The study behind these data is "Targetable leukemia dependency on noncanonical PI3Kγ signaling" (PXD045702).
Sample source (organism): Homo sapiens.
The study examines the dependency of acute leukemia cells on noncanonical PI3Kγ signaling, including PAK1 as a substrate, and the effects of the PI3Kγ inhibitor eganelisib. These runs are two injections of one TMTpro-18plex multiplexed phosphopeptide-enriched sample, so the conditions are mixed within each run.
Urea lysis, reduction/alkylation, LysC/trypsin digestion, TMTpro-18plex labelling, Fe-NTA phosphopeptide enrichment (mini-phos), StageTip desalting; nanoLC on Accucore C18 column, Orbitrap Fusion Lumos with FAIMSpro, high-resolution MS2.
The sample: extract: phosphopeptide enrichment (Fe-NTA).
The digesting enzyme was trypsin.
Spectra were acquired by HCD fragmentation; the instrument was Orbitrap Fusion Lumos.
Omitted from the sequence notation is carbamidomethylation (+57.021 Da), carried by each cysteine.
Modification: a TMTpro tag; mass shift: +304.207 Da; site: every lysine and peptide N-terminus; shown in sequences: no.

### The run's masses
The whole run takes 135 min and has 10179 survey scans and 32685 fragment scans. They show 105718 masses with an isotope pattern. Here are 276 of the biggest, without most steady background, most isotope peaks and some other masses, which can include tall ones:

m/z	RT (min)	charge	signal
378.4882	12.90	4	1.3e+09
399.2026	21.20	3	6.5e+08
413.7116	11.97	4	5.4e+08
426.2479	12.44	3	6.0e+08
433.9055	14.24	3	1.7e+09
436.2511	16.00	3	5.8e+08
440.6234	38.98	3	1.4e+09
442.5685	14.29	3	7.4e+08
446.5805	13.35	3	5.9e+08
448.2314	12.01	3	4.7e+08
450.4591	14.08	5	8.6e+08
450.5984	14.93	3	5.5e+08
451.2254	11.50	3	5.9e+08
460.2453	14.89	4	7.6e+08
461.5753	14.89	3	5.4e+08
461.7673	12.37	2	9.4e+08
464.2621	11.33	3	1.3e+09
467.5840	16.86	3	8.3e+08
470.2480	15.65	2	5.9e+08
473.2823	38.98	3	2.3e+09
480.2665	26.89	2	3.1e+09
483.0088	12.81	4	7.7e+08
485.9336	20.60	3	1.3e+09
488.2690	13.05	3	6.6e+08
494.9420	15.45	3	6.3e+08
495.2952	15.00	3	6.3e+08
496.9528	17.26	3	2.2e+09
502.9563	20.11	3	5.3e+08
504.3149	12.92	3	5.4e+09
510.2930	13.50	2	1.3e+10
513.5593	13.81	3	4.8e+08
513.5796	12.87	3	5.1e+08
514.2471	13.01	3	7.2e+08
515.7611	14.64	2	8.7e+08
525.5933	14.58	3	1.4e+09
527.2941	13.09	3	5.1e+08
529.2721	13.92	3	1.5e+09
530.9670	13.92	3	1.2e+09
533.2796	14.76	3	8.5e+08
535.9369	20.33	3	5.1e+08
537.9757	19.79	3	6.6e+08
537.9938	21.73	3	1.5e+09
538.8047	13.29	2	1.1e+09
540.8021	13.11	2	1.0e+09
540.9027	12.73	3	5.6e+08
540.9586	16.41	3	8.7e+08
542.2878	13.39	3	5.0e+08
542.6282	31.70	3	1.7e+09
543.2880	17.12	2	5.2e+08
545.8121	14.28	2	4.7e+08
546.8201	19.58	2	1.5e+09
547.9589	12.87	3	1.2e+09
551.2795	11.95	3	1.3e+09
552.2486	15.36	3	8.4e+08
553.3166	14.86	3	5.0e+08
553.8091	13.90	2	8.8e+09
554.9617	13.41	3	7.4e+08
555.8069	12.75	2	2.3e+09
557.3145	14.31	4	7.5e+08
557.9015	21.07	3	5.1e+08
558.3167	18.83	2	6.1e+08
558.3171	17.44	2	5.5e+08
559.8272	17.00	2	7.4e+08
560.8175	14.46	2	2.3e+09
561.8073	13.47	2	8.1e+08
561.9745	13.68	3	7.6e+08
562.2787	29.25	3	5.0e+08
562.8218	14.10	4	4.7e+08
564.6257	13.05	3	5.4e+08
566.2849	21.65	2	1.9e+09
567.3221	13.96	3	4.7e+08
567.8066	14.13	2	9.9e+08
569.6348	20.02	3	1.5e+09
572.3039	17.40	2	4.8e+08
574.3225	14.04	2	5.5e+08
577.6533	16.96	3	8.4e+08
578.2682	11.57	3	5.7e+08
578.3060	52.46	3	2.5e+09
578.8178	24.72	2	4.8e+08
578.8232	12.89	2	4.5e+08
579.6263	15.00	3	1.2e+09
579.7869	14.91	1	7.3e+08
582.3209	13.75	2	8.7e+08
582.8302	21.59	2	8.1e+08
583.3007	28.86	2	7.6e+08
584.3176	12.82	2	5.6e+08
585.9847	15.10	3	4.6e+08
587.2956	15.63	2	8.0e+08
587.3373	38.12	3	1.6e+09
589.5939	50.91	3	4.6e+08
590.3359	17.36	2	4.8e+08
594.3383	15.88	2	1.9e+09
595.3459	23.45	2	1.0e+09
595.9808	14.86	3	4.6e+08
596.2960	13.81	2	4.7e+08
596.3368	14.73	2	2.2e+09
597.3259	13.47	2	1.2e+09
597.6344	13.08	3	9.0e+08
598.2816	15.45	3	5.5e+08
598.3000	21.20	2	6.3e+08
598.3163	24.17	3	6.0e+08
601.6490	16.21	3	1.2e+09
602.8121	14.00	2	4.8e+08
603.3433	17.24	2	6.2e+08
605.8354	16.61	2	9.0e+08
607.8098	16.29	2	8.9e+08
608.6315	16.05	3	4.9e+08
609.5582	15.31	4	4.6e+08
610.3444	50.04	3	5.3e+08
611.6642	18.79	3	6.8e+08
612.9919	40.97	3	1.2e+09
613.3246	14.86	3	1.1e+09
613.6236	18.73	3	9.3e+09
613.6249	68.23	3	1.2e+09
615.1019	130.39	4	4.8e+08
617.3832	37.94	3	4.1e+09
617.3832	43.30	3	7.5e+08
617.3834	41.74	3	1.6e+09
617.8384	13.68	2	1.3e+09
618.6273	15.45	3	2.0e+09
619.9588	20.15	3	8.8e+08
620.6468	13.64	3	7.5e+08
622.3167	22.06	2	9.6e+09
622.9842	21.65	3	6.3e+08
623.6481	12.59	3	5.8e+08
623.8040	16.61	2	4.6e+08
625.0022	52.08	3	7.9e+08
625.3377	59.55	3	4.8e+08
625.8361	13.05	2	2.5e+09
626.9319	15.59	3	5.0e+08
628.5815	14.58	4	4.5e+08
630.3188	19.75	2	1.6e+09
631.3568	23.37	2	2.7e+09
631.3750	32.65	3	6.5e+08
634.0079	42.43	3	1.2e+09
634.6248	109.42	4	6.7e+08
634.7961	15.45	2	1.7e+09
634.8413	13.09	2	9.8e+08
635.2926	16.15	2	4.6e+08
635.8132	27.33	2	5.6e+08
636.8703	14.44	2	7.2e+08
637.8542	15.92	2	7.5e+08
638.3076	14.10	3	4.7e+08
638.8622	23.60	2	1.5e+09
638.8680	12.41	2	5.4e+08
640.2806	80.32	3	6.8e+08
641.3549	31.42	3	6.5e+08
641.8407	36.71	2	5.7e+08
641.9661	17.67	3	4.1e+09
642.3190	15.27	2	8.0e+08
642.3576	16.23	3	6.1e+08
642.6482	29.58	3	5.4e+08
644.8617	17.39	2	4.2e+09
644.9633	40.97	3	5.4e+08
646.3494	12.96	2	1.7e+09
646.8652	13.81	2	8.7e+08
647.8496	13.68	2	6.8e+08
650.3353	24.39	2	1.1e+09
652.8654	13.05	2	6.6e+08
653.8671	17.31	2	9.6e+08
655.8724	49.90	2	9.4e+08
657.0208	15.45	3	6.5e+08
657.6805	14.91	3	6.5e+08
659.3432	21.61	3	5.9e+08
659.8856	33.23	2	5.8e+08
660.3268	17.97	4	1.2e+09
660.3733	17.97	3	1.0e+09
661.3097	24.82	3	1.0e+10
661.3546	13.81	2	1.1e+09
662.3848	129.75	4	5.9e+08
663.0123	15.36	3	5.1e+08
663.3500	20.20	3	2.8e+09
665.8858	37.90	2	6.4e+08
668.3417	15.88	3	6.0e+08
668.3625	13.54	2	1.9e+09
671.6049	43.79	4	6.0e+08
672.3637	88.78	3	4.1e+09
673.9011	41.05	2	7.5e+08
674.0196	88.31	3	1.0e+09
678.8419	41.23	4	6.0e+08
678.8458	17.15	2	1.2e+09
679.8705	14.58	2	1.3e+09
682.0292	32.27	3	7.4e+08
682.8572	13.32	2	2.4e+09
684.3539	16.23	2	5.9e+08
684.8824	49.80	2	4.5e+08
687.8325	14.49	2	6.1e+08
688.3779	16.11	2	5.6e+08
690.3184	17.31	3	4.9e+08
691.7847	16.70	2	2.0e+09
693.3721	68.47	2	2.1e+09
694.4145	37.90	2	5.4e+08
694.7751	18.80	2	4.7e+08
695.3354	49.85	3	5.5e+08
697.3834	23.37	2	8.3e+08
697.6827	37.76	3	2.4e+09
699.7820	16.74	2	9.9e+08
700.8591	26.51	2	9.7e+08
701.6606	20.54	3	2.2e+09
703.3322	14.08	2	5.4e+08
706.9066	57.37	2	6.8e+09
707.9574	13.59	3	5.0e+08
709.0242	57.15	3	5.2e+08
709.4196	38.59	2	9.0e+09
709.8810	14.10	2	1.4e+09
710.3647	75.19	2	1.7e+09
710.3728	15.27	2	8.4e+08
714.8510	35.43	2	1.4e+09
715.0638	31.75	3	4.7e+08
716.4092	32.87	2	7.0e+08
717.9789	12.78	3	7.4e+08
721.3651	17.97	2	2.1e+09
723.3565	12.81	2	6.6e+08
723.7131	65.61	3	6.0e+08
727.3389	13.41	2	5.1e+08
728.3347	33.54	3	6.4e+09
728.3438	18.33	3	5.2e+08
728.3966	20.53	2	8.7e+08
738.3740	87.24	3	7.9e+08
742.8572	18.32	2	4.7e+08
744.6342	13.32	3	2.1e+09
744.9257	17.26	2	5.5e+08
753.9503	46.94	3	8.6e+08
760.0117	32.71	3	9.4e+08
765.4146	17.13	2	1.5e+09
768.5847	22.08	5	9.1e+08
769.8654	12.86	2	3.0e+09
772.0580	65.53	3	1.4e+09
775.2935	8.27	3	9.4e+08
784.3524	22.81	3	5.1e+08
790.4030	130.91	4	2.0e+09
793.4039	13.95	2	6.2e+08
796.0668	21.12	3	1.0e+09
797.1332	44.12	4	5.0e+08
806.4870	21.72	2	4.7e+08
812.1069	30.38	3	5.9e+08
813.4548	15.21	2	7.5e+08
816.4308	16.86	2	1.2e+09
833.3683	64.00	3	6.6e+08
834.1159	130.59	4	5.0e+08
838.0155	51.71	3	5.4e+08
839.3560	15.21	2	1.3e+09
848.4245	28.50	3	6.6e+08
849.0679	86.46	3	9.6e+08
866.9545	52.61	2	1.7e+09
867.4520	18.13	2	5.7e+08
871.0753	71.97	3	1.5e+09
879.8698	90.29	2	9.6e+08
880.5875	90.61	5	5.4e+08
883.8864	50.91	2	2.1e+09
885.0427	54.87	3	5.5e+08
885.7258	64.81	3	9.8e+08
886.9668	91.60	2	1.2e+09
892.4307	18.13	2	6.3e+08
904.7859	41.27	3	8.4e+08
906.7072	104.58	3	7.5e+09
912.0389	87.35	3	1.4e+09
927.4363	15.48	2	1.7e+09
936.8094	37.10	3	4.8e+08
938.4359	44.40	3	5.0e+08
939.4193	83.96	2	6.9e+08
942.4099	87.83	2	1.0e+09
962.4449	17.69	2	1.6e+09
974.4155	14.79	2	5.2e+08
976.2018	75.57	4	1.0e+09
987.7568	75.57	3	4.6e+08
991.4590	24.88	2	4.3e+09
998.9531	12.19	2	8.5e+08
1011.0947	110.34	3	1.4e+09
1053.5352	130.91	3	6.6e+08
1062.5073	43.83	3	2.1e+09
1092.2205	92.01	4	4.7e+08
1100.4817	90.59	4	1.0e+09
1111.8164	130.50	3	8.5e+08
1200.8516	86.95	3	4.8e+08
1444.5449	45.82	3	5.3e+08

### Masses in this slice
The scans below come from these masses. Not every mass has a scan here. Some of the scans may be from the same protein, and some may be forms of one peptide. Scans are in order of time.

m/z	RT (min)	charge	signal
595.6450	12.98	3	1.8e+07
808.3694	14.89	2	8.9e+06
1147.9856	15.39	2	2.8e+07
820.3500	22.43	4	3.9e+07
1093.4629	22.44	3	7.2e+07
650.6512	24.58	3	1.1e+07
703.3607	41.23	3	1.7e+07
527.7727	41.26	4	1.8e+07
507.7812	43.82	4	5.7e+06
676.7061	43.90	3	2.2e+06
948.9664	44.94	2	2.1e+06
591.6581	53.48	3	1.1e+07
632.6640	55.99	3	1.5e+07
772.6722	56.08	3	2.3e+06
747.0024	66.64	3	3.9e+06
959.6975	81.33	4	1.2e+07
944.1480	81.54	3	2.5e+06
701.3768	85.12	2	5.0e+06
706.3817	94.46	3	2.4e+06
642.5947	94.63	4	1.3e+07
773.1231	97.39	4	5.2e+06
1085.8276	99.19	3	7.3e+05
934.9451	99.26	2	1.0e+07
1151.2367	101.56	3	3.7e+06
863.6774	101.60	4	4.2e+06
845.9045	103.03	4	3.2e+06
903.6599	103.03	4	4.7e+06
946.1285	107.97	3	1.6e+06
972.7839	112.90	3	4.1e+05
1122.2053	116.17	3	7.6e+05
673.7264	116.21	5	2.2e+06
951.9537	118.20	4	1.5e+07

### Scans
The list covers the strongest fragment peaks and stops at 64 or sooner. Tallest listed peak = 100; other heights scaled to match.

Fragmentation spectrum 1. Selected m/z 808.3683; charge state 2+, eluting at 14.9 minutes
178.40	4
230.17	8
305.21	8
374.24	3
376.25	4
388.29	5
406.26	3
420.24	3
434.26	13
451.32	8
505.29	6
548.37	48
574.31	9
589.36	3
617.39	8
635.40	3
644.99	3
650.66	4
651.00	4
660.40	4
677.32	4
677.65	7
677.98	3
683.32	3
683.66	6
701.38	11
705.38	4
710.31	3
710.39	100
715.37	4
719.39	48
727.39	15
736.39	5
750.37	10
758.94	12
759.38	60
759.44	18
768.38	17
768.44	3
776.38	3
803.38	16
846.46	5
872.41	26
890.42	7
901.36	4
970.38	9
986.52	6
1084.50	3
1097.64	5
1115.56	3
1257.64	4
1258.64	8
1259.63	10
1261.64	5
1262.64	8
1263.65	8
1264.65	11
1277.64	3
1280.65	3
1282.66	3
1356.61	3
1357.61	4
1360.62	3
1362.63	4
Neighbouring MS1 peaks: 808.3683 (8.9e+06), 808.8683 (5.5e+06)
Assignment: EAS(+79.97)GGDS(+79.97)PK
Confidence: 99%
From: Forkhead box protein K2 (FOXK2, Q01167)
Peak labels:
305.21	cleaved tag
406.26	a1
434.26	b1
451.32	y1
505.29	b2
548.37	y2
574.31	b3-H3PO4
617.39	y3-H3PO4
715.37	y3
759.38	parent-H3PO4++
803.38	b6-H3PO4
846.46	y6-H3PO4
901.36	b6
970.38	b7-H3PO4
1084.50	y8-H3PO4

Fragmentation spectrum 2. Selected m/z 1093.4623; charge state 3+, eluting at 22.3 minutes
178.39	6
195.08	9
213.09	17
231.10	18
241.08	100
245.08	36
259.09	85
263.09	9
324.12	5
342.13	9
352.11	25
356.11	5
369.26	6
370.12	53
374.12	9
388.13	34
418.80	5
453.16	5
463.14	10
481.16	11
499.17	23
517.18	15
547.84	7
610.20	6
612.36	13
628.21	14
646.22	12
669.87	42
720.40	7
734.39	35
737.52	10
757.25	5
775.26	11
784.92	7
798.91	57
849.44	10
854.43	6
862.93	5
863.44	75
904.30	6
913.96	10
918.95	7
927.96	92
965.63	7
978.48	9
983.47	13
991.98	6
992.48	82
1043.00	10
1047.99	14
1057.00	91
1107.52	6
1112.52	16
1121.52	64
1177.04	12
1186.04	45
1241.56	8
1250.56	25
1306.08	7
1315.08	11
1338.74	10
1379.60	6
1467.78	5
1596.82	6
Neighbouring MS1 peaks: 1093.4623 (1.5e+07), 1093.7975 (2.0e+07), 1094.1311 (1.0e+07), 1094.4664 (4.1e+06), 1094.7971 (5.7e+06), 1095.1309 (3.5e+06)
Assignment: KVEEEDEEEEEEEEEEEEEED
Confidence: 99%
From: High mobility group protein B3 (HMGB3, O15347)
Peak labels:
231.10	internal-EE-CO
241.08	internal-EE-H2O
245.08	y2-H2O
259.09	internal-EE
263.09	y2
369.26	b1++
370.12	internal-EEE-H2O
374.12	y3-H2O
388.13	internal-EEE
418.80	b2++
517.18	internal-EEEE
547.84	b4++
612.36	b5++
669.87	b6++
734.39	b7++
737.52	b1
798.91	b8++
854.43	b9-H2O++
863.44	b9++
918.95	b10-H2O++
927.96	b10++
965.63	b3
983.47	b11-H2O++
992.48	b11++
1047.99	b12-H2O++
1057.00	b12++
1112.52	b13-H2O++
1121.52	b13++
1177.04	b14-H2O++
1186.04	b14++
1241.56	b15-H2O++
1250.56	b15++
1306.08	b16-H2O++
1315.08	b16++
1338.74	b6
1379.60	b17++
1467.78	b7
1596.82	b8

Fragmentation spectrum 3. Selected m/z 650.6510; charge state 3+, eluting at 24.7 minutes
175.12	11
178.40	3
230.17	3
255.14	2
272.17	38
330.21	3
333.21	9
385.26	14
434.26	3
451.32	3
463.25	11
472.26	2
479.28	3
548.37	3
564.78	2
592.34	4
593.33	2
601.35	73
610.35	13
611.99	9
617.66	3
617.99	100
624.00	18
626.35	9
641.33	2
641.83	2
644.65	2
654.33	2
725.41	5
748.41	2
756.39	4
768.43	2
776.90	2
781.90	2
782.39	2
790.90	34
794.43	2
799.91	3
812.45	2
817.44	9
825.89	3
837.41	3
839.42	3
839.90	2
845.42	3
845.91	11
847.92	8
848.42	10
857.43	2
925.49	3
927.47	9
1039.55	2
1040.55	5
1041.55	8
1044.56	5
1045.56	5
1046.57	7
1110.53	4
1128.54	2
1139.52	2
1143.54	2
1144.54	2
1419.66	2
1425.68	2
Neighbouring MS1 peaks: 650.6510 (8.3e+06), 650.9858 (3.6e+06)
Assignment: SSFVSDNSLNRS(+79.97)PR
Confidence: 99%
From: Ankyrin repeat domain-containing protein 12 (ANKRD12, Q6UB98)
Peak labels:
175.12	y1
255.14	y2-NH3
272.17	y2
463.25	y8-H3PO4++
479.28	b2
617.99	parent-H3PO4+++
626.35	b3
644.65	parent-H2O+++
725.41	b4
756.39	b11++
790.90	b12-H3PO4++
812.45	b5
839.90	b12++
925.49	y8-H3PO4
927.47	b6
1128.54	b8

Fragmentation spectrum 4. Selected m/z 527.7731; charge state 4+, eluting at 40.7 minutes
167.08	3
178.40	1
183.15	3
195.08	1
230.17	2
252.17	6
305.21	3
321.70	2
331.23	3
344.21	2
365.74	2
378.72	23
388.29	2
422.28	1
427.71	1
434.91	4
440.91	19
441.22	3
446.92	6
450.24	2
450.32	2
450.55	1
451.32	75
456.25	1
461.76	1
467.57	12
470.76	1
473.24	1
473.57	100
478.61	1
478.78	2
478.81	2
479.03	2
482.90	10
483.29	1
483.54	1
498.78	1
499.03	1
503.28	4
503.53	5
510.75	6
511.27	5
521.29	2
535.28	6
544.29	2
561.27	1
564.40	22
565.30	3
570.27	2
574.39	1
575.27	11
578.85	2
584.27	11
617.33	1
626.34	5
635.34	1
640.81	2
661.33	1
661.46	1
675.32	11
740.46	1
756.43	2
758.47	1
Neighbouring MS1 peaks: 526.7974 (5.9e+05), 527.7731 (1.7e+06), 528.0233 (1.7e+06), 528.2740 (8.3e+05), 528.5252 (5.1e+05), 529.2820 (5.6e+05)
Assignment: RPES(+79.97)PSEIS(+79.97)PIK
Confidence: 99%
From: Wings apart-like protein homolog (WAPL, Q7Z5K2)
Peak labels:
305.21	cleaved tag
331.23	y3++
344.21	b3++
365.74	y4-H3PO4++
378.72	b4-H3PO4++
422.28	y5-H3PO4++
427.71	b4++
451.32	y1
470.76	b6-H3PO4++
503.28	parent-H3PO4++++
503.53	parent-H3PO4++++ M+1
510.75	b6-H2O++
535.28	b7-H3PO4++
564.40	y2
575.27	b7-H2O++
578.85	y8-H3PO4++
584.27	b7++
640.81	b8++
661.46	y3
675.32	b9-H3PO4++
756.43	b4-H3PO4

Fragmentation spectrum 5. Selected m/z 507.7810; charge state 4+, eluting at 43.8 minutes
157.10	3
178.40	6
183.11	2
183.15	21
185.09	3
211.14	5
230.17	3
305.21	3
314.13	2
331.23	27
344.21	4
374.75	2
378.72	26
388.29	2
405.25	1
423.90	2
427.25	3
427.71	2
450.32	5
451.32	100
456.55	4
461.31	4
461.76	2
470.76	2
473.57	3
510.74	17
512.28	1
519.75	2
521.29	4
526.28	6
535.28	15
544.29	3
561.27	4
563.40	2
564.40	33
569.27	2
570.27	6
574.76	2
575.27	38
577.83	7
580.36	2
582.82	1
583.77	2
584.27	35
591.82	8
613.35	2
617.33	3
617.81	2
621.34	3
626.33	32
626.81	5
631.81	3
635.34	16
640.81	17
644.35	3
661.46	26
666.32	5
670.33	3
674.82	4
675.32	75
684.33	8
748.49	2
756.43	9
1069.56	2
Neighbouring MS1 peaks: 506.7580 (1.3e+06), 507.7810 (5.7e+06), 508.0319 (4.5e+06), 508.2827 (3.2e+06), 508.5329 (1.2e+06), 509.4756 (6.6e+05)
Compared with scan 4, the neutral mass is about 79.97 Da lighter. Shared peaks include scan 4's b3++, b4++, b7++, b8++, y1, y2, y3 and y3++.
Assignment: RPES(+79.97)PSEISPIK
Confidence: 99%
From: Wings apart-like protein homolog (WAPL, Q7Z5K2)
Peak labels:
157.10	internal-PS-CO
183.15	internal-PI-CO
185.09	internal-PS
211.14	internal-PI
305.21	cleaved tag
314.13	internal-PSE
331.23	y3++
344.21	b3++
374.75	y4++
378.72	b4-H3PO4++
427.25	b5-H3PO4++
427.71	b4++
451.32	y1
461.31	b1
470.76	b6-H3PO4++
510.74	b6-H2O++
519.75	b6++
535.28	b7-H3PO4++
564.40	y2
575.27	b7-H2O++
584.27	b7++
591.82	b8-H3PO4++
631.81	b8-H2O++
635.34	b9-H3PO4++
640.81	b8++
661.46	y3
675.32	b9-H2O++
684.33	b9++
748.49	y4
756.43	b4-H3PO4
1069.56	b7-H3PO4

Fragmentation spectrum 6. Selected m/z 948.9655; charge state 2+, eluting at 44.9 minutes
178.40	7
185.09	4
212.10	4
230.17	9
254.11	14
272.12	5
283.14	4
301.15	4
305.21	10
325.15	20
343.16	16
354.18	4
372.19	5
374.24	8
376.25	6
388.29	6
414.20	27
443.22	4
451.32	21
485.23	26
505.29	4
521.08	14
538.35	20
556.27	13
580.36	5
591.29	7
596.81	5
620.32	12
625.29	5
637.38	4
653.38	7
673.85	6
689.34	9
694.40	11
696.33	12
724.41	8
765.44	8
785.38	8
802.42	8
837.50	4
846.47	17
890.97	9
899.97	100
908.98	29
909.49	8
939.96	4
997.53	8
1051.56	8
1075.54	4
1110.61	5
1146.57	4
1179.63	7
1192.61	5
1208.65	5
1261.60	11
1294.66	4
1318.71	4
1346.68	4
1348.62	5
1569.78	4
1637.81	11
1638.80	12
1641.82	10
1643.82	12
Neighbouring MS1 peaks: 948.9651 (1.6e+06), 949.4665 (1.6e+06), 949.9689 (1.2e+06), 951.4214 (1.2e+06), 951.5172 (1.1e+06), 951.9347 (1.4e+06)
Assignment: AEDS(+79.97)ICLADSK
Confidence: 99%
From: Wings apart-like protein homolog (WAPL, Q7Z5K2)
Peak labels:
305.21	cleaved tag
376.25	b1
451.32	y1
505.29	b2
538.35	y2
620.32	b3
653.38	y3
689.34	b4-H3PO4
724.41	y4
802.42	b5-H3PO4
837.50	y5
899.97	parent-H3PO4++
939.96	parent-H2O++
997.53	y6
1075.54	b7-H3PO4
1110.61	y7
1146.57	b8-H3PO4
1179.63	y8-H3PO4
1261.60	b9-H3PO4
1294.66	y9-H3PO4

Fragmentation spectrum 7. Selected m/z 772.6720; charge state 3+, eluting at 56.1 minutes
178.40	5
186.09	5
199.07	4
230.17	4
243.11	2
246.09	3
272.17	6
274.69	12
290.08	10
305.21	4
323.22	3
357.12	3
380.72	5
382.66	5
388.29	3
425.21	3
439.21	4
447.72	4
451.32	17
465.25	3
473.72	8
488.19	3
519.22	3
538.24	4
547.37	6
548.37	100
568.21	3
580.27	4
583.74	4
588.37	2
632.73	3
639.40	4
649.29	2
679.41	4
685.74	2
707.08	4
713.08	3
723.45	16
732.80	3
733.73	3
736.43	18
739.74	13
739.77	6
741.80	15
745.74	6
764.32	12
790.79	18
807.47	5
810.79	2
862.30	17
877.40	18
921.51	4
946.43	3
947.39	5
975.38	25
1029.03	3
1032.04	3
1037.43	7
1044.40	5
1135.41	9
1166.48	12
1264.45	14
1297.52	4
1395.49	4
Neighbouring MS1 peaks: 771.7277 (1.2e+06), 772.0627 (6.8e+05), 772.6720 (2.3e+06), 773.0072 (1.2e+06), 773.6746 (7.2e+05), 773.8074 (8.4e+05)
Assignment: CDS(+79.97)DLCEMNAGMPK
Confidence: 99%
From: Ankyrin repeat domain-containing protein 12 (ANKRD12, Q6UB98)
Peak labels:
186.09	internal-NA
243.11	internal-NAG
246.09	internal-MN
274.69	y2++
290.08	internal-CE
305.21	cleaved tag
451.32	y1
465.25	b1
548.37	y2
580.27	b2
649.29	b3-H3PO4
679.41	y3
736.43	y4
764.32	b4-H3PO4
807.47	y5
862.30	b4
877.40	b5-H3PO4
921.51	y6
947.39	a5
975.38	b5
1037.43	b6-H3PO4
1135.41	b6
1166.48	b7-H3PO4
1264.45	b7
1297.52	b8-H3PO4
1395.49	b8

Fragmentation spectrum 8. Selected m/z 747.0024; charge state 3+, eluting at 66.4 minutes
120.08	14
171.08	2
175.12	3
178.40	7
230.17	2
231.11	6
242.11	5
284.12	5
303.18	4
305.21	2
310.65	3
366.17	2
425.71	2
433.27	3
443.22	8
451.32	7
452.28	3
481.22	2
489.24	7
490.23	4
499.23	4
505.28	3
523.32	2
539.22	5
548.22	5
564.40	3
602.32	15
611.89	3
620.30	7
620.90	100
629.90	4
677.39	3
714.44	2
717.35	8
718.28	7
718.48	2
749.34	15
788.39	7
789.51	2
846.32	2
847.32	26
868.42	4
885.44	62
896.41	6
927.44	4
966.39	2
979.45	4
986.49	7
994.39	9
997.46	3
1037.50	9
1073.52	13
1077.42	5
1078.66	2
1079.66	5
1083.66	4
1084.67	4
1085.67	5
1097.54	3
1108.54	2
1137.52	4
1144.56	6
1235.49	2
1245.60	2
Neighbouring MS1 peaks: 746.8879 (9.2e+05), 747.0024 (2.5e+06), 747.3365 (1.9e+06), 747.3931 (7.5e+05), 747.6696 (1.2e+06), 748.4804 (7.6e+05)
Assignment: S(+79.97)MDEFTASTPADLGEAGR
Confidence: 99%
From: Wings apart-like protein homolog (WAPL, Q7Z5K2)
Peak labels:
120.08	imm F
175.12	y1
284.12	internal-PAD
303.18	y3
305.21	cleaved tag
443.22	y9++
489.24	y5
505.28	b2-H3PO4
602.32	y6
620.30	b3-H3PO4
717.35	y7
718.28	b3
749.34	b4-H3PO4
788.39	y8
847.32	b4
868.42	y9-NH3
885.44	y9
896.41	b5-H3PO4
966.39	a5
986.49	y10
994.39	b5
997.46	b6-H3PO4
1073.52	y11
1077.42	b6-H2O
1144.56	y12
1235.49	b8-H2O
1245.60	y13

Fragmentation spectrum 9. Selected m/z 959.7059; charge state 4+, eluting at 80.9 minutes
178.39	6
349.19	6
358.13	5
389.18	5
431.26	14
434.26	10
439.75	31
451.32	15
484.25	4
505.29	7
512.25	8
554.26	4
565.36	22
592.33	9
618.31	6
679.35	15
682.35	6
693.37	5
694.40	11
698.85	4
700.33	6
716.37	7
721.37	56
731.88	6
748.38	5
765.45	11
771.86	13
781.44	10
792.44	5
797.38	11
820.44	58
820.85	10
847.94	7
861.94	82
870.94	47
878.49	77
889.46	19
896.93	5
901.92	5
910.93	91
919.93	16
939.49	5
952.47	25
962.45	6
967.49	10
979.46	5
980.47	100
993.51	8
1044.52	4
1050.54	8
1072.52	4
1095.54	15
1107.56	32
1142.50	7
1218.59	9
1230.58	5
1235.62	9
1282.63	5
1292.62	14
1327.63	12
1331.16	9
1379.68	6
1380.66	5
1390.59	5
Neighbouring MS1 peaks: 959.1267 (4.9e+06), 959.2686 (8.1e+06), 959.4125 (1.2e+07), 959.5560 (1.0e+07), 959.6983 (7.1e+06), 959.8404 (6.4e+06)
Assignment: EASEVCPPPGYGLDGLQYS(+79.97)PVQGGDPSENK
Confidence: 95%
From: E3 SUMO-protein ligase PIAS3 (PIAS3, Q9Y6X2)
Peak labels:
349.19	internal-PPPG
358.13	internal-QGGD
434.26	b1
439.75	y5++
451.32	y1
505.29	b2
512.25	internal-PPPGY
554.26	internal-PVQGGD
565.36	y2
592.33	b3
618.31	y9++
693.37	a4
694.40	y3
716.37	y11++
721.37	b4
781.44	y4
792.44	a5
820.44	b5
878.49	y5
952.47	a6
962.45	b6-H2O
980.47	b6
993.51	y6
1050.54	y7
1095.54	y18-H3PO4++
1107.56	y8
1218.59	y9-NH3
1235.62	y9
1282.63	y22-H3PO4++
1331.16	y23-H3PO4++
1379.68	y24-H3PO4++

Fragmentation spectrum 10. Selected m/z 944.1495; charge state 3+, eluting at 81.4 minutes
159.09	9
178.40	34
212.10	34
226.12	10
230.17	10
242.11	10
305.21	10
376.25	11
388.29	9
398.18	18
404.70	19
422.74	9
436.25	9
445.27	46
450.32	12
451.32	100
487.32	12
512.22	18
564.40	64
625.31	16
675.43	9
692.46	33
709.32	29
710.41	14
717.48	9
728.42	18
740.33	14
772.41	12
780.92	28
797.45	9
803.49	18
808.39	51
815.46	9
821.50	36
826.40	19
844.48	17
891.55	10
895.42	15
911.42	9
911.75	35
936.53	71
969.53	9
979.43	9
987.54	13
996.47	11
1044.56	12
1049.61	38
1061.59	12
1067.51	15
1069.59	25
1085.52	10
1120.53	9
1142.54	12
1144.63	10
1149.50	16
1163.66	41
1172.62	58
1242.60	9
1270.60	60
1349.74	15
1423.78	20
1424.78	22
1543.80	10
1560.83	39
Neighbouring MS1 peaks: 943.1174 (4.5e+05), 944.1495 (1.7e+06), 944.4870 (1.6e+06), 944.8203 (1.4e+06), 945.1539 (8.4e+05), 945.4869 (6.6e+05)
Assignment: AS(+79.97)PSVSTAGQPNWNLDEQLK
Confidence: 99%
From: AT-rich interactive domain-containing protein 3B (ARID3B, Q8IVW6)
Peak labels:
159.09	imm W
212.10	internal-PN
226.12	internal-QP
305.21	cleaved tag
376.25	b1
398.18	internal-PNW
445.27	b2-H3PO4
451.32	y1
512.22	internal-PNWN
564.40	y2
625.31	internal-PNWNL
675.43	y3-NH3
692.46	y3
709.32	b4-H2O
728.42	b5-H3PO4
740.33	internal-PNWNLD
772.41	y10-NH3++
780.92	y10++
803.49	y4-H2O
808.39	b5-H2O
815.46	b6-H3PO4
821.50	y4
826.40	b5
895.42	b6-H2O
936.53	y5
987.54	b8-H3PO4
996.47	b7-H2O
1044.56	b9-H3PO4
1049.61	y6
1067.51	b8-H2O
1085.52	b8
1142.54	b9
1163.66	y7
1172.62	b10-H3PO4
1242.60	a10
1270.60	b10
1349.74	y8
1543.80	y10-NH3
1560.83	y10

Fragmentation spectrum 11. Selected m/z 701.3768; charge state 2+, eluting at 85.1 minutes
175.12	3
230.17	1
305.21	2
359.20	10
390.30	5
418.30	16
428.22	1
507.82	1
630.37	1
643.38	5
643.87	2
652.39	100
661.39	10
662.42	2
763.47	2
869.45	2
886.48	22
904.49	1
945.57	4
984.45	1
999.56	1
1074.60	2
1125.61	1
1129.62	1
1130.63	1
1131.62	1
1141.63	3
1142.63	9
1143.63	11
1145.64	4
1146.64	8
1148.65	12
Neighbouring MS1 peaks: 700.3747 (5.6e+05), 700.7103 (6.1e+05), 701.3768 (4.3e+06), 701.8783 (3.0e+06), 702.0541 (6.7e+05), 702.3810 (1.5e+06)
Assignment: LPFTIS(+79.97)PSR
Confidence: 99%
From: Ankyrin repeat domain-containing protein 12 (ANKRD12, Q6UB98)
Peak labels:
175.12	y1
305.21	cleaved tag
359.20	y3
390.30	a1
418.30	b1
428.22	y4-H3PO4
652.39	parent-H3PO4++
662.42	b3
763.47	b4
886.48	y8-H3PO4
945.57	b6-H3PO4
984.45	y8

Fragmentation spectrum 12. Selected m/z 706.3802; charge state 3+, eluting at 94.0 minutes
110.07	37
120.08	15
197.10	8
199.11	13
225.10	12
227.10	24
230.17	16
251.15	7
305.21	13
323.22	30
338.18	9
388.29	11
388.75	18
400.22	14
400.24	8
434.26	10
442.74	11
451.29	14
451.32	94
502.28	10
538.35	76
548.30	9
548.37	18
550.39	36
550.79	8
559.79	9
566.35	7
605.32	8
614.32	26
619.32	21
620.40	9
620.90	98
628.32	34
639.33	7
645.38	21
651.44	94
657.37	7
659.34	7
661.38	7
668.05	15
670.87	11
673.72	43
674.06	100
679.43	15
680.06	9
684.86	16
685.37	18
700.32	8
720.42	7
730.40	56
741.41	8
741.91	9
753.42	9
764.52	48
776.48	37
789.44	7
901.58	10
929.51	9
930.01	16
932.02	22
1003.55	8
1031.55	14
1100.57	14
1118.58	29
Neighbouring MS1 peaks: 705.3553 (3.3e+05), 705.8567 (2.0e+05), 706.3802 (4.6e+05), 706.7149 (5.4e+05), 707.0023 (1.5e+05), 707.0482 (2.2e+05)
Assignment: ENLS(+79.97)PGFSHLLSK
Confidence: 99%
From: M-phase phosphoprotein 9 (MPHOSPH9, Q99550)
Peak labels:
110.07	imm H
120.08	imm F
197.10	internal-SH-CO
225.10	internal-SH
251.15	internal-HL
305.21	cleaved tag
338.18	internal-SHL
434.26	b1
451.29	y5++
451.32	y1
538.35	y2
548.30	b2
628.32	b9-H3PO4++
639.33	internal-PGFSHL
645.38	y9++
651.44	y3
661.38	b3
673.72	parent-H3PO4+++
674.06	parent-H3PO4+++ M+1
684.86	b10-H3PO4++
685.37	b10-H3PO4++ M+1
730.40	b4-H3PO4
741.41	b11-H3PO4++
741.91	b11-H3PO4++ M+1
764.52	y4
901.58	y5
1031.55	b7-H3PO4
1118.58	b8-H3PO4

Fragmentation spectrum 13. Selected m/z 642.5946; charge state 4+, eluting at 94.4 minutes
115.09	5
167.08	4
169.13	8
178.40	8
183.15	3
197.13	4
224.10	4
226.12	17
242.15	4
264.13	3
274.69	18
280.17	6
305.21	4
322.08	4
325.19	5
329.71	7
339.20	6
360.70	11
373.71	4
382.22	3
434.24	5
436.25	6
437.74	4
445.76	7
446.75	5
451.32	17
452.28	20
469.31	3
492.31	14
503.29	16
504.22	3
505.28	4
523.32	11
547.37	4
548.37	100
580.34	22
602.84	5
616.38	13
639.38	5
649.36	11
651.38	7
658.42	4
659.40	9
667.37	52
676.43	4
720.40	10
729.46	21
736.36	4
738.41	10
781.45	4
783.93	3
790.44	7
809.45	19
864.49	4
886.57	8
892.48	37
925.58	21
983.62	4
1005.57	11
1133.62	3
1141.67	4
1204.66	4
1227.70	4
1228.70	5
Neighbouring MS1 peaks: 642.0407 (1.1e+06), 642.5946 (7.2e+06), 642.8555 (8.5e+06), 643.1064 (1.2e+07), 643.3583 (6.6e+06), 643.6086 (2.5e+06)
Assignment: FAQSAPGS(+79.97)PLSSQPVLITVQR
Confidence: 95%
From: Forkhead box protein K2 (FOXK2, Q01167)
Peak labels:
226.12	internal-APG
305.21	cleaved tag
322.08	internal-PGS(+79.97)
325.19	internal-QPV
452.28	b1
503.29	y4
523.32	b2
616.38	y5
651.38	b3
720.40	b4-H2O
729.46	y6
738.41	b4
781.45	a5
809.45	b5
925.58	y8
1227.70	y11
1228.70	y11 M+1

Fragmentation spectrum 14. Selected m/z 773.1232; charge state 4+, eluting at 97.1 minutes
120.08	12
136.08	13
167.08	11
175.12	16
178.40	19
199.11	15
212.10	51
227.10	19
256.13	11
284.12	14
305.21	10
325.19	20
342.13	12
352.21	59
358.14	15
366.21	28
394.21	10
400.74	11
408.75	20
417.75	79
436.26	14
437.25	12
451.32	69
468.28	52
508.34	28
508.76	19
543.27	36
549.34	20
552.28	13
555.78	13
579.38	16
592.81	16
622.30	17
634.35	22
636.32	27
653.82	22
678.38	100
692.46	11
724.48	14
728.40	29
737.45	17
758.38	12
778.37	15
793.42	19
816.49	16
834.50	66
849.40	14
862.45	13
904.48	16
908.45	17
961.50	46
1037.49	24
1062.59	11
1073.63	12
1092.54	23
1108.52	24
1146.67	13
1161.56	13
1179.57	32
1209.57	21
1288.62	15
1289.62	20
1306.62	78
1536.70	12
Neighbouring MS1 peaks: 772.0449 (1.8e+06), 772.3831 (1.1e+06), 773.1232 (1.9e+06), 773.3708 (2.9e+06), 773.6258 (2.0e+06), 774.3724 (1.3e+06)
Assignment: MLEPEGMSPMEPAGVS(+79.97)PMPGTQK
Confidence: 99%
From: Condensin-2 complex subunit H2 (NCAPH2, Q6IBW4)
Peak labels:
256.13	internal-PGT
284.12	internal-PEG
305.21	cleaved tag
325.19	internal-PAGV
358.14	internal-PME
408.75	y5-H2O++
417.75	y5++
436.26	b1
451.32	y1
549.34	b2
579.38	y2
678.38	b3
728.40	y12-H3PO4++
737.45	y4
816.49	y5-H2O
834.50	y5
904.48	b5
961.50	b6
1062.59	y7
1092.54	b7
1161.56	b8-H2O
1179.57	b8
1536.70	b11

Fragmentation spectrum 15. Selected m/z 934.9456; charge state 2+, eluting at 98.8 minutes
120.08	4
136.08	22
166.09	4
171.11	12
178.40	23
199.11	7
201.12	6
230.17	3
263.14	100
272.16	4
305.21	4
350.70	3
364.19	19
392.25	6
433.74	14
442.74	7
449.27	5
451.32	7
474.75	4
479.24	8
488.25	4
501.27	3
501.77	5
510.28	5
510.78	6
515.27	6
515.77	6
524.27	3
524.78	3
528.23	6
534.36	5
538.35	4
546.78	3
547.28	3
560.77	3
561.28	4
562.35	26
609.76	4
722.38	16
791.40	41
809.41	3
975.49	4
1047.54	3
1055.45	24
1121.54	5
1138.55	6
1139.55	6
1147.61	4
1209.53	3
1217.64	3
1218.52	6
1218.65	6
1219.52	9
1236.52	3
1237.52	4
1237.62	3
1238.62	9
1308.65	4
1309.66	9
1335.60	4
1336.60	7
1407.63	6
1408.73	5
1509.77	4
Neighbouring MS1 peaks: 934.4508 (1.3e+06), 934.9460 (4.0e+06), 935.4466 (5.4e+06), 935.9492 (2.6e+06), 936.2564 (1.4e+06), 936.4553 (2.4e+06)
Assignment: SGLCS(+79.97)PSYVAVTPF
Confidence: 90%
Runners-up: SGLCSPS(+79.97)YVAVTPF 5%
Too few site-determining ions to place the modification firmly.
From: Myc proto-oncogene protein (MYC, P01106)
Peak labels under the best match:
120.08	imm F
136.08	imm Y
166.09	y1
171.11	internal-GL
199.11	internal-TP
201.12	internal-VT
263.14	y2
272.16	internal-AVT
305.21	cleaved tag
364.19	y3
392.25	b1
449.27	b2
534.36	a3
562.35	b3
722.38	b4
791.40	b5-H3PO4
975.49	b7-H3PO4
1055.45	b7-H2O
1138.55	b8-H3PO4
1139.55	b8-H3PO4 M+1
1218.52	b8-H2O
1236.52	b8
1237.52	b8 M+1
1237.62	b9-H3PO4
1308.65	b10-H3PO4
1335.60	b9

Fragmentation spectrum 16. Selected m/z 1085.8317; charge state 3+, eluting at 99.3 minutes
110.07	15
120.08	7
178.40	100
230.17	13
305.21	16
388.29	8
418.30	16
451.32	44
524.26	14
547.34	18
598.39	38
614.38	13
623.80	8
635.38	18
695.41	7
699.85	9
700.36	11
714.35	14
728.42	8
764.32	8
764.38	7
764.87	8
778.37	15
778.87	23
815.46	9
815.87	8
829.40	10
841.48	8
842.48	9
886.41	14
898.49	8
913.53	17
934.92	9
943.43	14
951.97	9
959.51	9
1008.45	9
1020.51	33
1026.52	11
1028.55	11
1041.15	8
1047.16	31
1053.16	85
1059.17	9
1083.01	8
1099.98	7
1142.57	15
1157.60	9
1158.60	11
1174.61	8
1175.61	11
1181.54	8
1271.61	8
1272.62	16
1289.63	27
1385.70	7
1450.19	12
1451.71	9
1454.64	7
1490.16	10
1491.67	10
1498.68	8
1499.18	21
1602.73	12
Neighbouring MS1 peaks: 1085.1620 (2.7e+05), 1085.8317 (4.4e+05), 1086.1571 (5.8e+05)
Assignment: LEFFGFEDHETGGDEGGS(+79.97)GSSNYK isolated at M+1
Confidence: 85%
From: Wings apart-like protein homolog (WAPL, Q7Z5K2)
Peak labels:
110.07	imm H
120.08	imm F
305.21	cleaved tag
418.30	b1
451.32	y1
547.34	b2
614.38	y2
728.42	y3
778.37	b10++
778.87	b10++ M+1
815.46	y4
841.48	b4
842.48	b4 M+1
898.49	b5
943.43	b14++
959.51	y6
1142.57	y9-H3PO4
1174.61	b7
1175.61	b7 M+1
1271.61	b8-H2O
1272.62	b8-H2O M+1
1289.63	b8

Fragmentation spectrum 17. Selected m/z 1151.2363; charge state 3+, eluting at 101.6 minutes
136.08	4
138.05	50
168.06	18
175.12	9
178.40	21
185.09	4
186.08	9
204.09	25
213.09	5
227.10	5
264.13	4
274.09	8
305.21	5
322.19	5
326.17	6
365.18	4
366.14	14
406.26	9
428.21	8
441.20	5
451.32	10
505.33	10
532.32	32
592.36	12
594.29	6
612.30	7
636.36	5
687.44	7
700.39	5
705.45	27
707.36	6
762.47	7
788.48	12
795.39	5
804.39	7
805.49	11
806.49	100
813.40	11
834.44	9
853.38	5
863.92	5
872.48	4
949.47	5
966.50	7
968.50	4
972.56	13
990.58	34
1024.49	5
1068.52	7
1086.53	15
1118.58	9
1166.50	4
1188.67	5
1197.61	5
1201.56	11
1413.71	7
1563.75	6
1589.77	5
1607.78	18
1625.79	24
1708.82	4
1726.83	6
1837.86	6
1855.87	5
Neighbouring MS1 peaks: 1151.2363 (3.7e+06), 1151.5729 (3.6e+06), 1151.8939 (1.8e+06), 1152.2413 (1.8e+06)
Assignment: TVSLTPSPTT(+79.97)QVETPDLVDHDNTSPLFR
Confidence: 90%
Runners-up: TVSLTPSPT(+79.97)TQVETPDLVDHDNTSPLFR 5%
Too few site-determining ions to place the modification firmly.
From: Tyrosine-protein phosphatase non-receptor type 12 (PTPN12, Q05209)
Peak labels under the best match:
175.12	y1
185.09	internal-PS
213.09	internal-PD
305.21	cleaved tag
322.19	y2
326.17	internal-PDL
406.26	b1
505.33	b2
532.32	y4
592.36	b3
687.44	b4-H2O
705.45	b4
707.36	y12++
788.48	b5-H2O
804.39	y14-H2O++
806.49	b5
813.40	y14++
834.44	y7
863.92	y15++
949.47	y8
972.56	b7-H2O
990.58	b7
1068.52	y9-H2O
1086.53	y9
1118.58	parent-H3PO4+++
1188.67	b9
1201.56	y10
1413.71	y12
1607.78	y14-H2O
1625.79	y14
1708.82	b13-NH3
1726.83	y15
1837.86	y16-H2O
1855.87	y16

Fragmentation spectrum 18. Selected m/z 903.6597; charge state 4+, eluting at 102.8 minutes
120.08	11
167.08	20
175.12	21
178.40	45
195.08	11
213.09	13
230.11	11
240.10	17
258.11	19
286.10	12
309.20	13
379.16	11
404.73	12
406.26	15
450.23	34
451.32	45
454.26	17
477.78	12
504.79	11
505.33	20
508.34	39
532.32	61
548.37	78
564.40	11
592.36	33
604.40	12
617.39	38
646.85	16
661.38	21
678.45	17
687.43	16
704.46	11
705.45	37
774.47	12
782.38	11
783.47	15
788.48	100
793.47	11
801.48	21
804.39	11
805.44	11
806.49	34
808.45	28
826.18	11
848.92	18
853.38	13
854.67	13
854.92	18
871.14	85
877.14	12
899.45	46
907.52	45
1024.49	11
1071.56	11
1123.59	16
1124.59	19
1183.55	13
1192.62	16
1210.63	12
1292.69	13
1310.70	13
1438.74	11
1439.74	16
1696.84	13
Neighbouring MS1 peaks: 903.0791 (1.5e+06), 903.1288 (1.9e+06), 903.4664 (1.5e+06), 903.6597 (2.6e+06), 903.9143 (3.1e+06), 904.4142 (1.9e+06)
Assignment: TVSLTPS(+79.97)PTT(+79.97)QVETPDLVDHDNTS(+79.97)PLFR
Confidence: 25%
Runners-up: TVSLTPS(+79.97)PT(+79.97)TQVETPDLVDHDNTS(+79.97)PLFR 25%; TVSLTPS(+79.97)PTTQVET(+79.97)PDLVDHDNTS(+79.97)PLFR 10%; TVSLT(+79.97)PS(+79.97)PTTQVETPDLVDHDNTS(+79.97)PLFR 5%
Too few site-determining ions to place the modification firmly.
From: Tyrosine-protein phosphatase non-receptor type 12 (PTPN12, Q05209), if the peptide is right
Peak labels under the best match:
120.08	imm F
175.12	y1
406.26	b1
505.33	b2
532.32	y4
592.36	b3
687.43	b4-H2O
705.45	b4
788.48	b5-H2O
804.39	y14-H3PO4++
806.49	b5
853.38	y14++
854.92	y15-H3PO4++
1183.55	y10-H3PO4

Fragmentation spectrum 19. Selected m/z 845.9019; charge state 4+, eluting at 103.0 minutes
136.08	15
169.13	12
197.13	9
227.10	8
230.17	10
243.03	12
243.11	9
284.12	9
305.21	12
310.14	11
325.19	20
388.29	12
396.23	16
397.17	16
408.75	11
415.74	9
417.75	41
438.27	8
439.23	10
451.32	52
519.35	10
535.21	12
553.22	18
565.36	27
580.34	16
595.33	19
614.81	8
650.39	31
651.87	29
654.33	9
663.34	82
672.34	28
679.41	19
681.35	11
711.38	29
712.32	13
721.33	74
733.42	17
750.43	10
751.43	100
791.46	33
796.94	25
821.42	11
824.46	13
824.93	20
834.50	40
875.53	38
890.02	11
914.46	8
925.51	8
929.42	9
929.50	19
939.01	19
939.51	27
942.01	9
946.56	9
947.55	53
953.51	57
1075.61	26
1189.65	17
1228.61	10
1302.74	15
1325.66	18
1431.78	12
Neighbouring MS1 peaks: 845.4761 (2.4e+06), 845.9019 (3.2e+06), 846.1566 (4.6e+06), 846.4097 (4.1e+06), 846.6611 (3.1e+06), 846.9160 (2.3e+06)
Assignment: GAFMLEPEGMSPMEPAGVS(+79.97)PM(+15.99)PGTQK
Confidence: 25%
Runners-up: GAFMLEPEGM(+15.99)S(+79.97)PMEPAGVSPMPGTQK 15%; GAFMLEPEGM(+15.99)SPMEPAGVS(+79.97)PMPGTQK 10%; GAFMLEPEGMSPM(+15.99)EPAGVS(+79.97)PMPGTQK 5%
Too few site-determining ions to place the modification firmly.
From: Condensin-2 complex subunit H2 (NCAPH2, Q6IBW4), if the peptide is right
Peak labels under the best match:
305.21	cleaved tag
408.75	y5-H2O++
417.75	y5++
451.32	y1
580.34	b3
711.38	b4
824.46	b5
834.50	y5
925.51	a6
953.51	b6

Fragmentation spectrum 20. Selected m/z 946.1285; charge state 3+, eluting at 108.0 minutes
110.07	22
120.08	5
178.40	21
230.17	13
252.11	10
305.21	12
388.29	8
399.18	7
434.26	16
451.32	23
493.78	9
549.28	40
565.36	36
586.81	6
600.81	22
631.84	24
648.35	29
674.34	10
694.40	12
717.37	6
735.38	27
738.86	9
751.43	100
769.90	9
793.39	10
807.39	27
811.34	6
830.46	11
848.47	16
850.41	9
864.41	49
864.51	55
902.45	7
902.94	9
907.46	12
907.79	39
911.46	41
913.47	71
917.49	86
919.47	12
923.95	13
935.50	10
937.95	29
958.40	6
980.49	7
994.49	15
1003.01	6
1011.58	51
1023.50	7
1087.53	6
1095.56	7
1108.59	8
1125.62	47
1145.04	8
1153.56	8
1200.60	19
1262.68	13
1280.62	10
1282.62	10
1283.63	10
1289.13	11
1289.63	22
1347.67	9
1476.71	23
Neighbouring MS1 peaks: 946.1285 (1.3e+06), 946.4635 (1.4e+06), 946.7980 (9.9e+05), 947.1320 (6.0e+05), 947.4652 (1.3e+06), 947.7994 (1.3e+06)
Assignment: EDVSIS(+79.97)PGEFEHNFLGENK
Confidence: 99%
From: M-phase phosphoprotein 9 (MPHOSPH9, Q99550)
Peak labels:
110.07	imm H
120.08	imm F
252.11	internal-HN
305.21	cleaved tag
399.18	internal-HNF
434.26	b1
451.32	y1
549.28	b2
565.36	y2
631.84	y8++
648.35	b3
694.40	y3
717.37	b4-H2O
735.38	b4
751.43	y4
769.90	y10++
807.39	b12-H3PO4++
830.46	b5-H2O
848.47	b5
864.41	b13-H3PO4++
864.51	y5
902.45	y13-H2O++
902.94	y13-NH3++
911.46	y13++
913.47	parent-H3PO4+++
917.49	b6-H3PO4
937.95	b14-H3PO4++
994.49	b15-H3PO4++
1011.58	y6
1087.53	b17-H3PO4++
1095.56	y17-H3PO4++
1108.59	y7-NH3
1125.62	y7
1200.60	b9-H3PO4
1262.68	y8
1347.67	b10-H3PO4
1476.71	b11-H3PO4

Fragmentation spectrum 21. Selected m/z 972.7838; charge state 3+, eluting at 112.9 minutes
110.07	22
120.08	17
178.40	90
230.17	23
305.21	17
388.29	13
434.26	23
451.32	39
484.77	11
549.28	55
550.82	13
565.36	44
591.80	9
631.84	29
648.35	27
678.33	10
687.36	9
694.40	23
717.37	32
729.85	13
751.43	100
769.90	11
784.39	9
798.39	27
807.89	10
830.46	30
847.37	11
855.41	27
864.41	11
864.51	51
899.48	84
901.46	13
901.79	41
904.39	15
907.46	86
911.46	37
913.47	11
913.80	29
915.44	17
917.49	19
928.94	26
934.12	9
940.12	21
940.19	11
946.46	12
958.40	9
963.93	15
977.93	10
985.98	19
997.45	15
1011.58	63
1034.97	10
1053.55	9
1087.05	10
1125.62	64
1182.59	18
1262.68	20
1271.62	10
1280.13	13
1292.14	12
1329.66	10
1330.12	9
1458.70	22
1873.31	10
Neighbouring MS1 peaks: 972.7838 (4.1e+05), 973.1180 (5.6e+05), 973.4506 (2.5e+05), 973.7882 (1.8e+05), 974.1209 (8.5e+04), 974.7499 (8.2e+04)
Against scan 20, the neutral mass is about 79.97 Da heavier. The peaks in common include that scan's y4, y5, y6, y7, y8, y8++, y10++ and y13++.
Assignment: EDVS(+79.97)IS(+79.97)PGEFEHNFLGENK
Confidence: 99%
From: M-phase phosphoprotein 9 (MPHOSPH9, Q99550)
Peak labels:
110.07	imm H
120.08	imm F
305.21	cleaved tag
434.26	b1
451.32	y1
549.28	b2
565.36	y2
631.84	y8++
648.35	b3
687.36	y9-H2O++
694.40	y3
717.37	b4-H3PO4
751.43	y4
769.90	y10++
830.46	b5-H3PO4
847.37	b12-H3PO4++
864.51	y5
904.39	b13-H3PO4++
911.46	y13++
940.12	parent-H3PO4+++
977.93	b14-H3PO4++
997.45	b6-H3PO4
1011.58	y6
1125.62	y7
1262.68	y8

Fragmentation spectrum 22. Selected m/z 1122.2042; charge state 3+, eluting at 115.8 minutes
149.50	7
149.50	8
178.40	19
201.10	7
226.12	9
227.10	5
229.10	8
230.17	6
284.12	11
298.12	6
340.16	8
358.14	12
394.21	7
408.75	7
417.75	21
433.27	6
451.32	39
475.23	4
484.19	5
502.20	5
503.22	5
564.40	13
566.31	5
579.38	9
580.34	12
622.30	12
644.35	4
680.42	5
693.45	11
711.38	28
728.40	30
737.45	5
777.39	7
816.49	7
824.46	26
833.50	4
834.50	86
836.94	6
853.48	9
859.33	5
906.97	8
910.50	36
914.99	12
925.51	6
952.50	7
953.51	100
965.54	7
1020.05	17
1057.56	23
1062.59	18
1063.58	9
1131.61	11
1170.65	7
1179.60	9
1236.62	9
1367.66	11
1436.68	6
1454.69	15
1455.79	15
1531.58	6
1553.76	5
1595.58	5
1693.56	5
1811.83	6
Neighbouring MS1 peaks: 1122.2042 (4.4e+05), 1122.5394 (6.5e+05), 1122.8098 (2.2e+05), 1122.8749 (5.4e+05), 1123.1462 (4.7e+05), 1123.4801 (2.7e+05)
Compared with scan 14, the neutral mass is about 275.13 Da heavier. Shared peaks include that scan's y1, y2, y4, y5, y5++ and y7. Moved by the same mass: that scan's b1 to 711.38 (b4 here), b2 to 824.46 (b5 here), b3 to 953.51 (b6 here), b5 to 1179.60 (b8 here), b6 to 1236.62 (b9 here).
Assignment: GAFMLEPEGMSPMEPAGVS(+79.97)PMPGTQK
Confidence: 99%
From: Condensin-2 complex subunit H2 (NCAPH2, Q6IBW4)
Peak labels:
201.10	internal-PM-CO
226.12	internal-PAG
227.10	internal-EP
229.10	internal-PM
284.12	internal-PEG
358.14	internal-PME
408.75	y5-H2O++
417.75	y5++
433.27	b2
451.32	y1
502.20	internal-PEGMS
566.31	y8-H3PO4++
579.38	y2
580.34	b3
644.35	y10-H3PO4++
680.42	y3
711.38	b4
728.40	y12-H3PO4++
737.45	y4
777.39	y12++
816.49	y5-H2O
824.46	b5
834.50	y5
906.97	y15-H3PO4++
925.51	a6
953.51	b6
965.54	y6
1062.59	y7
1131.61	y8-H3PO4
1179.60	b8
1236.62	b9
1367.66	b10
1436.68	b11-H2O
1454.69	b11
1455.79	y12-H3PO4
1553.76	y12
1811.83	b14

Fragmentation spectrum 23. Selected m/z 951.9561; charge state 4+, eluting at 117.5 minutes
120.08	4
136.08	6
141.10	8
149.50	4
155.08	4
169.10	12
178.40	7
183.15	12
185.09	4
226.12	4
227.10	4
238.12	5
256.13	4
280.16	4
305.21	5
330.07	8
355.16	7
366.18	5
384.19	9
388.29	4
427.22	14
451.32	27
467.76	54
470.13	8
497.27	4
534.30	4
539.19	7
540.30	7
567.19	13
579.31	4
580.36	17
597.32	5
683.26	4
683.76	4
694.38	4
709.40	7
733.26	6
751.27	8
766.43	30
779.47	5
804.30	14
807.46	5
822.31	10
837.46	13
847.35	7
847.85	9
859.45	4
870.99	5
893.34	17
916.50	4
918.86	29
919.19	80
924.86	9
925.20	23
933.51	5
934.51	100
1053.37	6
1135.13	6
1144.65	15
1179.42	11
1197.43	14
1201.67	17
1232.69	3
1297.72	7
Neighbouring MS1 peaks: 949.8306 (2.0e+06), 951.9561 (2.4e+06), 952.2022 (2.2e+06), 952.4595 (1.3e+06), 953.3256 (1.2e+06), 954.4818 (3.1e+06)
Assignment: unassigned

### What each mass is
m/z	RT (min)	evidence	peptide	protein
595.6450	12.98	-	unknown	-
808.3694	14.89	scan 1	EAS(+79.97)GGDS(+79.97)PK	FOXK2
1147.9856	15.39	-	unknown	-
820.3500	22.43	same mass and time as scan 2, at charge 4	KVEEEDEEEEEEEEEEEEEED	HMGB3
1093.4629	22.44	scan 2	KVEEEDEEEEEEEEEEEEEED	HMGB3
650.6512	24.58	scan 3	SSFVSDNSLNRS(+79.97)PR	ANKRD12
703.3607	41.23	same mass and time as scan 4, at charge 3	RPES(+79.97)PSEIS(+79.97)PIK	WAPL
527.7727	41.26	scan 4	RPES(+79.97)PSEIS(+79.97)PIK	WAPL
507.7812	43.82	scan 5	RPES(+79.97)PSEISPIK	WAPL
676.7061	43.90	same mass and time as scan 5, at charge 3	RPES(+79.97)PSEISPIK	WAPL
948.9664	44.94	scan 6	AEDS(+79.97)ICLADSK	WAPL
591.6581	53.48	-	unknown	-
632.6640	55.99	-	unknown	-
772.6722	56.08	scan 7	CDS(+79.97)DLCEMNAGMPK	ANKRD12
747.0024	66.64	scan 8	S(+79.97)MDEFTASTPADLGEAGR	WAPL
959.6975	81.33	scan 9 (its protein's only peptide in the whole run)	EASEVCPPPGYGLDGLQYS(+79.97)PVQGGDPSENK	PIAS3 (rests on one peptide)
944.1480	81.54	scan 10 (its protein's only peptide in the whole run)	AS(+79.97)PSVSTAGQPNWNLDEQLK	ARID3B (rests on one peptide)
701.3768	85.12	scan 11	LPFTIS(+79.97)PSR	ANKRD12
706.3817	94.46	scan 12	ENLS(+79.97)PGFSHLLSK	MPHOSPH9
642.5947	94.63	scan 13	FAQSAPGS(+79.97)PLSSQPVLITVQR	FOXK2
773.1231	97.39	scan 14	MLEPEGMSPMEPAGVS(+79.97)PMPGTQK	NCAPH2
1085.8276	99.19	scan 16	LEFFGFEDHETGGDEGGS(+79.97)GSSNYK isolated at M+1	WAPL
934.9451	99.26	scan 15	SGLCS(+79.97)PSYVAVTPF (site uncertain)	MYC
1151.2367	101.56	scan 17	TVSLTPSPTT(+79.97)QVETPDLVDHDNTSPLFR (site uncertain)	PTPN12
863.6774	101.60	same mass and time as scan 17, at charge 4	TVSLTPSPTT(+79.97)QVETPDLVDHDNTSPLFR (site uncertain)	PTPN12
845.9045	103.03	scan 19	GAFMLEPEGMSPMEPAGVS(+79.97)PM(+15.99)PGTQK (only a guess)	NCAPH2, if the peptide is right
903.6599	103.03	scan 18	TVSLTPS(+79.97)PTT(+79.97)QVETPDLVDHDNTS(+79.97)PLFR (only a guess)	PTPN12, if the peptide is right
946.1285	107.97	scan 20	EDVSIS(+79.97)PGEFEHNFLGENK	MPHOSPH9
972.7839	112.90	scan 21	EDVS(+79.97)IS(+79.97)PGEFEHNFLGENK	MPHOSPH9
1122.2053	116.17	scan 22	GAFMLEPEGMSPMEPAGVS(+79.97)PMPGTQK	NCAPH2
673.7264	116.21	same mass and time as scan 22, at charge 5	GAFMLEPEGMSPMEPAGVS(+79.97)PMPGTQK	NCAPH2
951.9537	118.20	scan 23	unknown	-

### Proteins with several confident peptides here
- Scans 1 and 13: 2 peptides of Forkhead box protein K2 (FOXK2, Q01167). These scans cover residues 246-254 and 421-441 of its 660 residues.
- Scans 3, 7 and 11: 3 peptides of Ankyrin repeat domain-containing protein 12 (ANKRD12, Q6UB98). These scans cover residues 62-70, 1178-1191 and 1648-1661 of its 2062 residues.
- Scans 4, 5, 6, 8 and 16: 4 peptides of Wings apart-like protein homolog (WAPL, Q7Z5K2). These scans cover residues 218-229, 380-397, 426-449 and 901-911 of its 1190 residues.
- Scans 12, 20 and 21: 2 peptides of M-phase phosphoprotein 9 (MPHOSPH9, Q99550). These scans cover residues 262-280 and 991-1003 of its 1183 residues.
- Scans 14 and 22: 2 peptides of Condensin-2 complex subunit H2 (NCAPH2, Q6IBW4). These scans cover residues 190-215 of its 605 residues. Scan 19 may belong here too.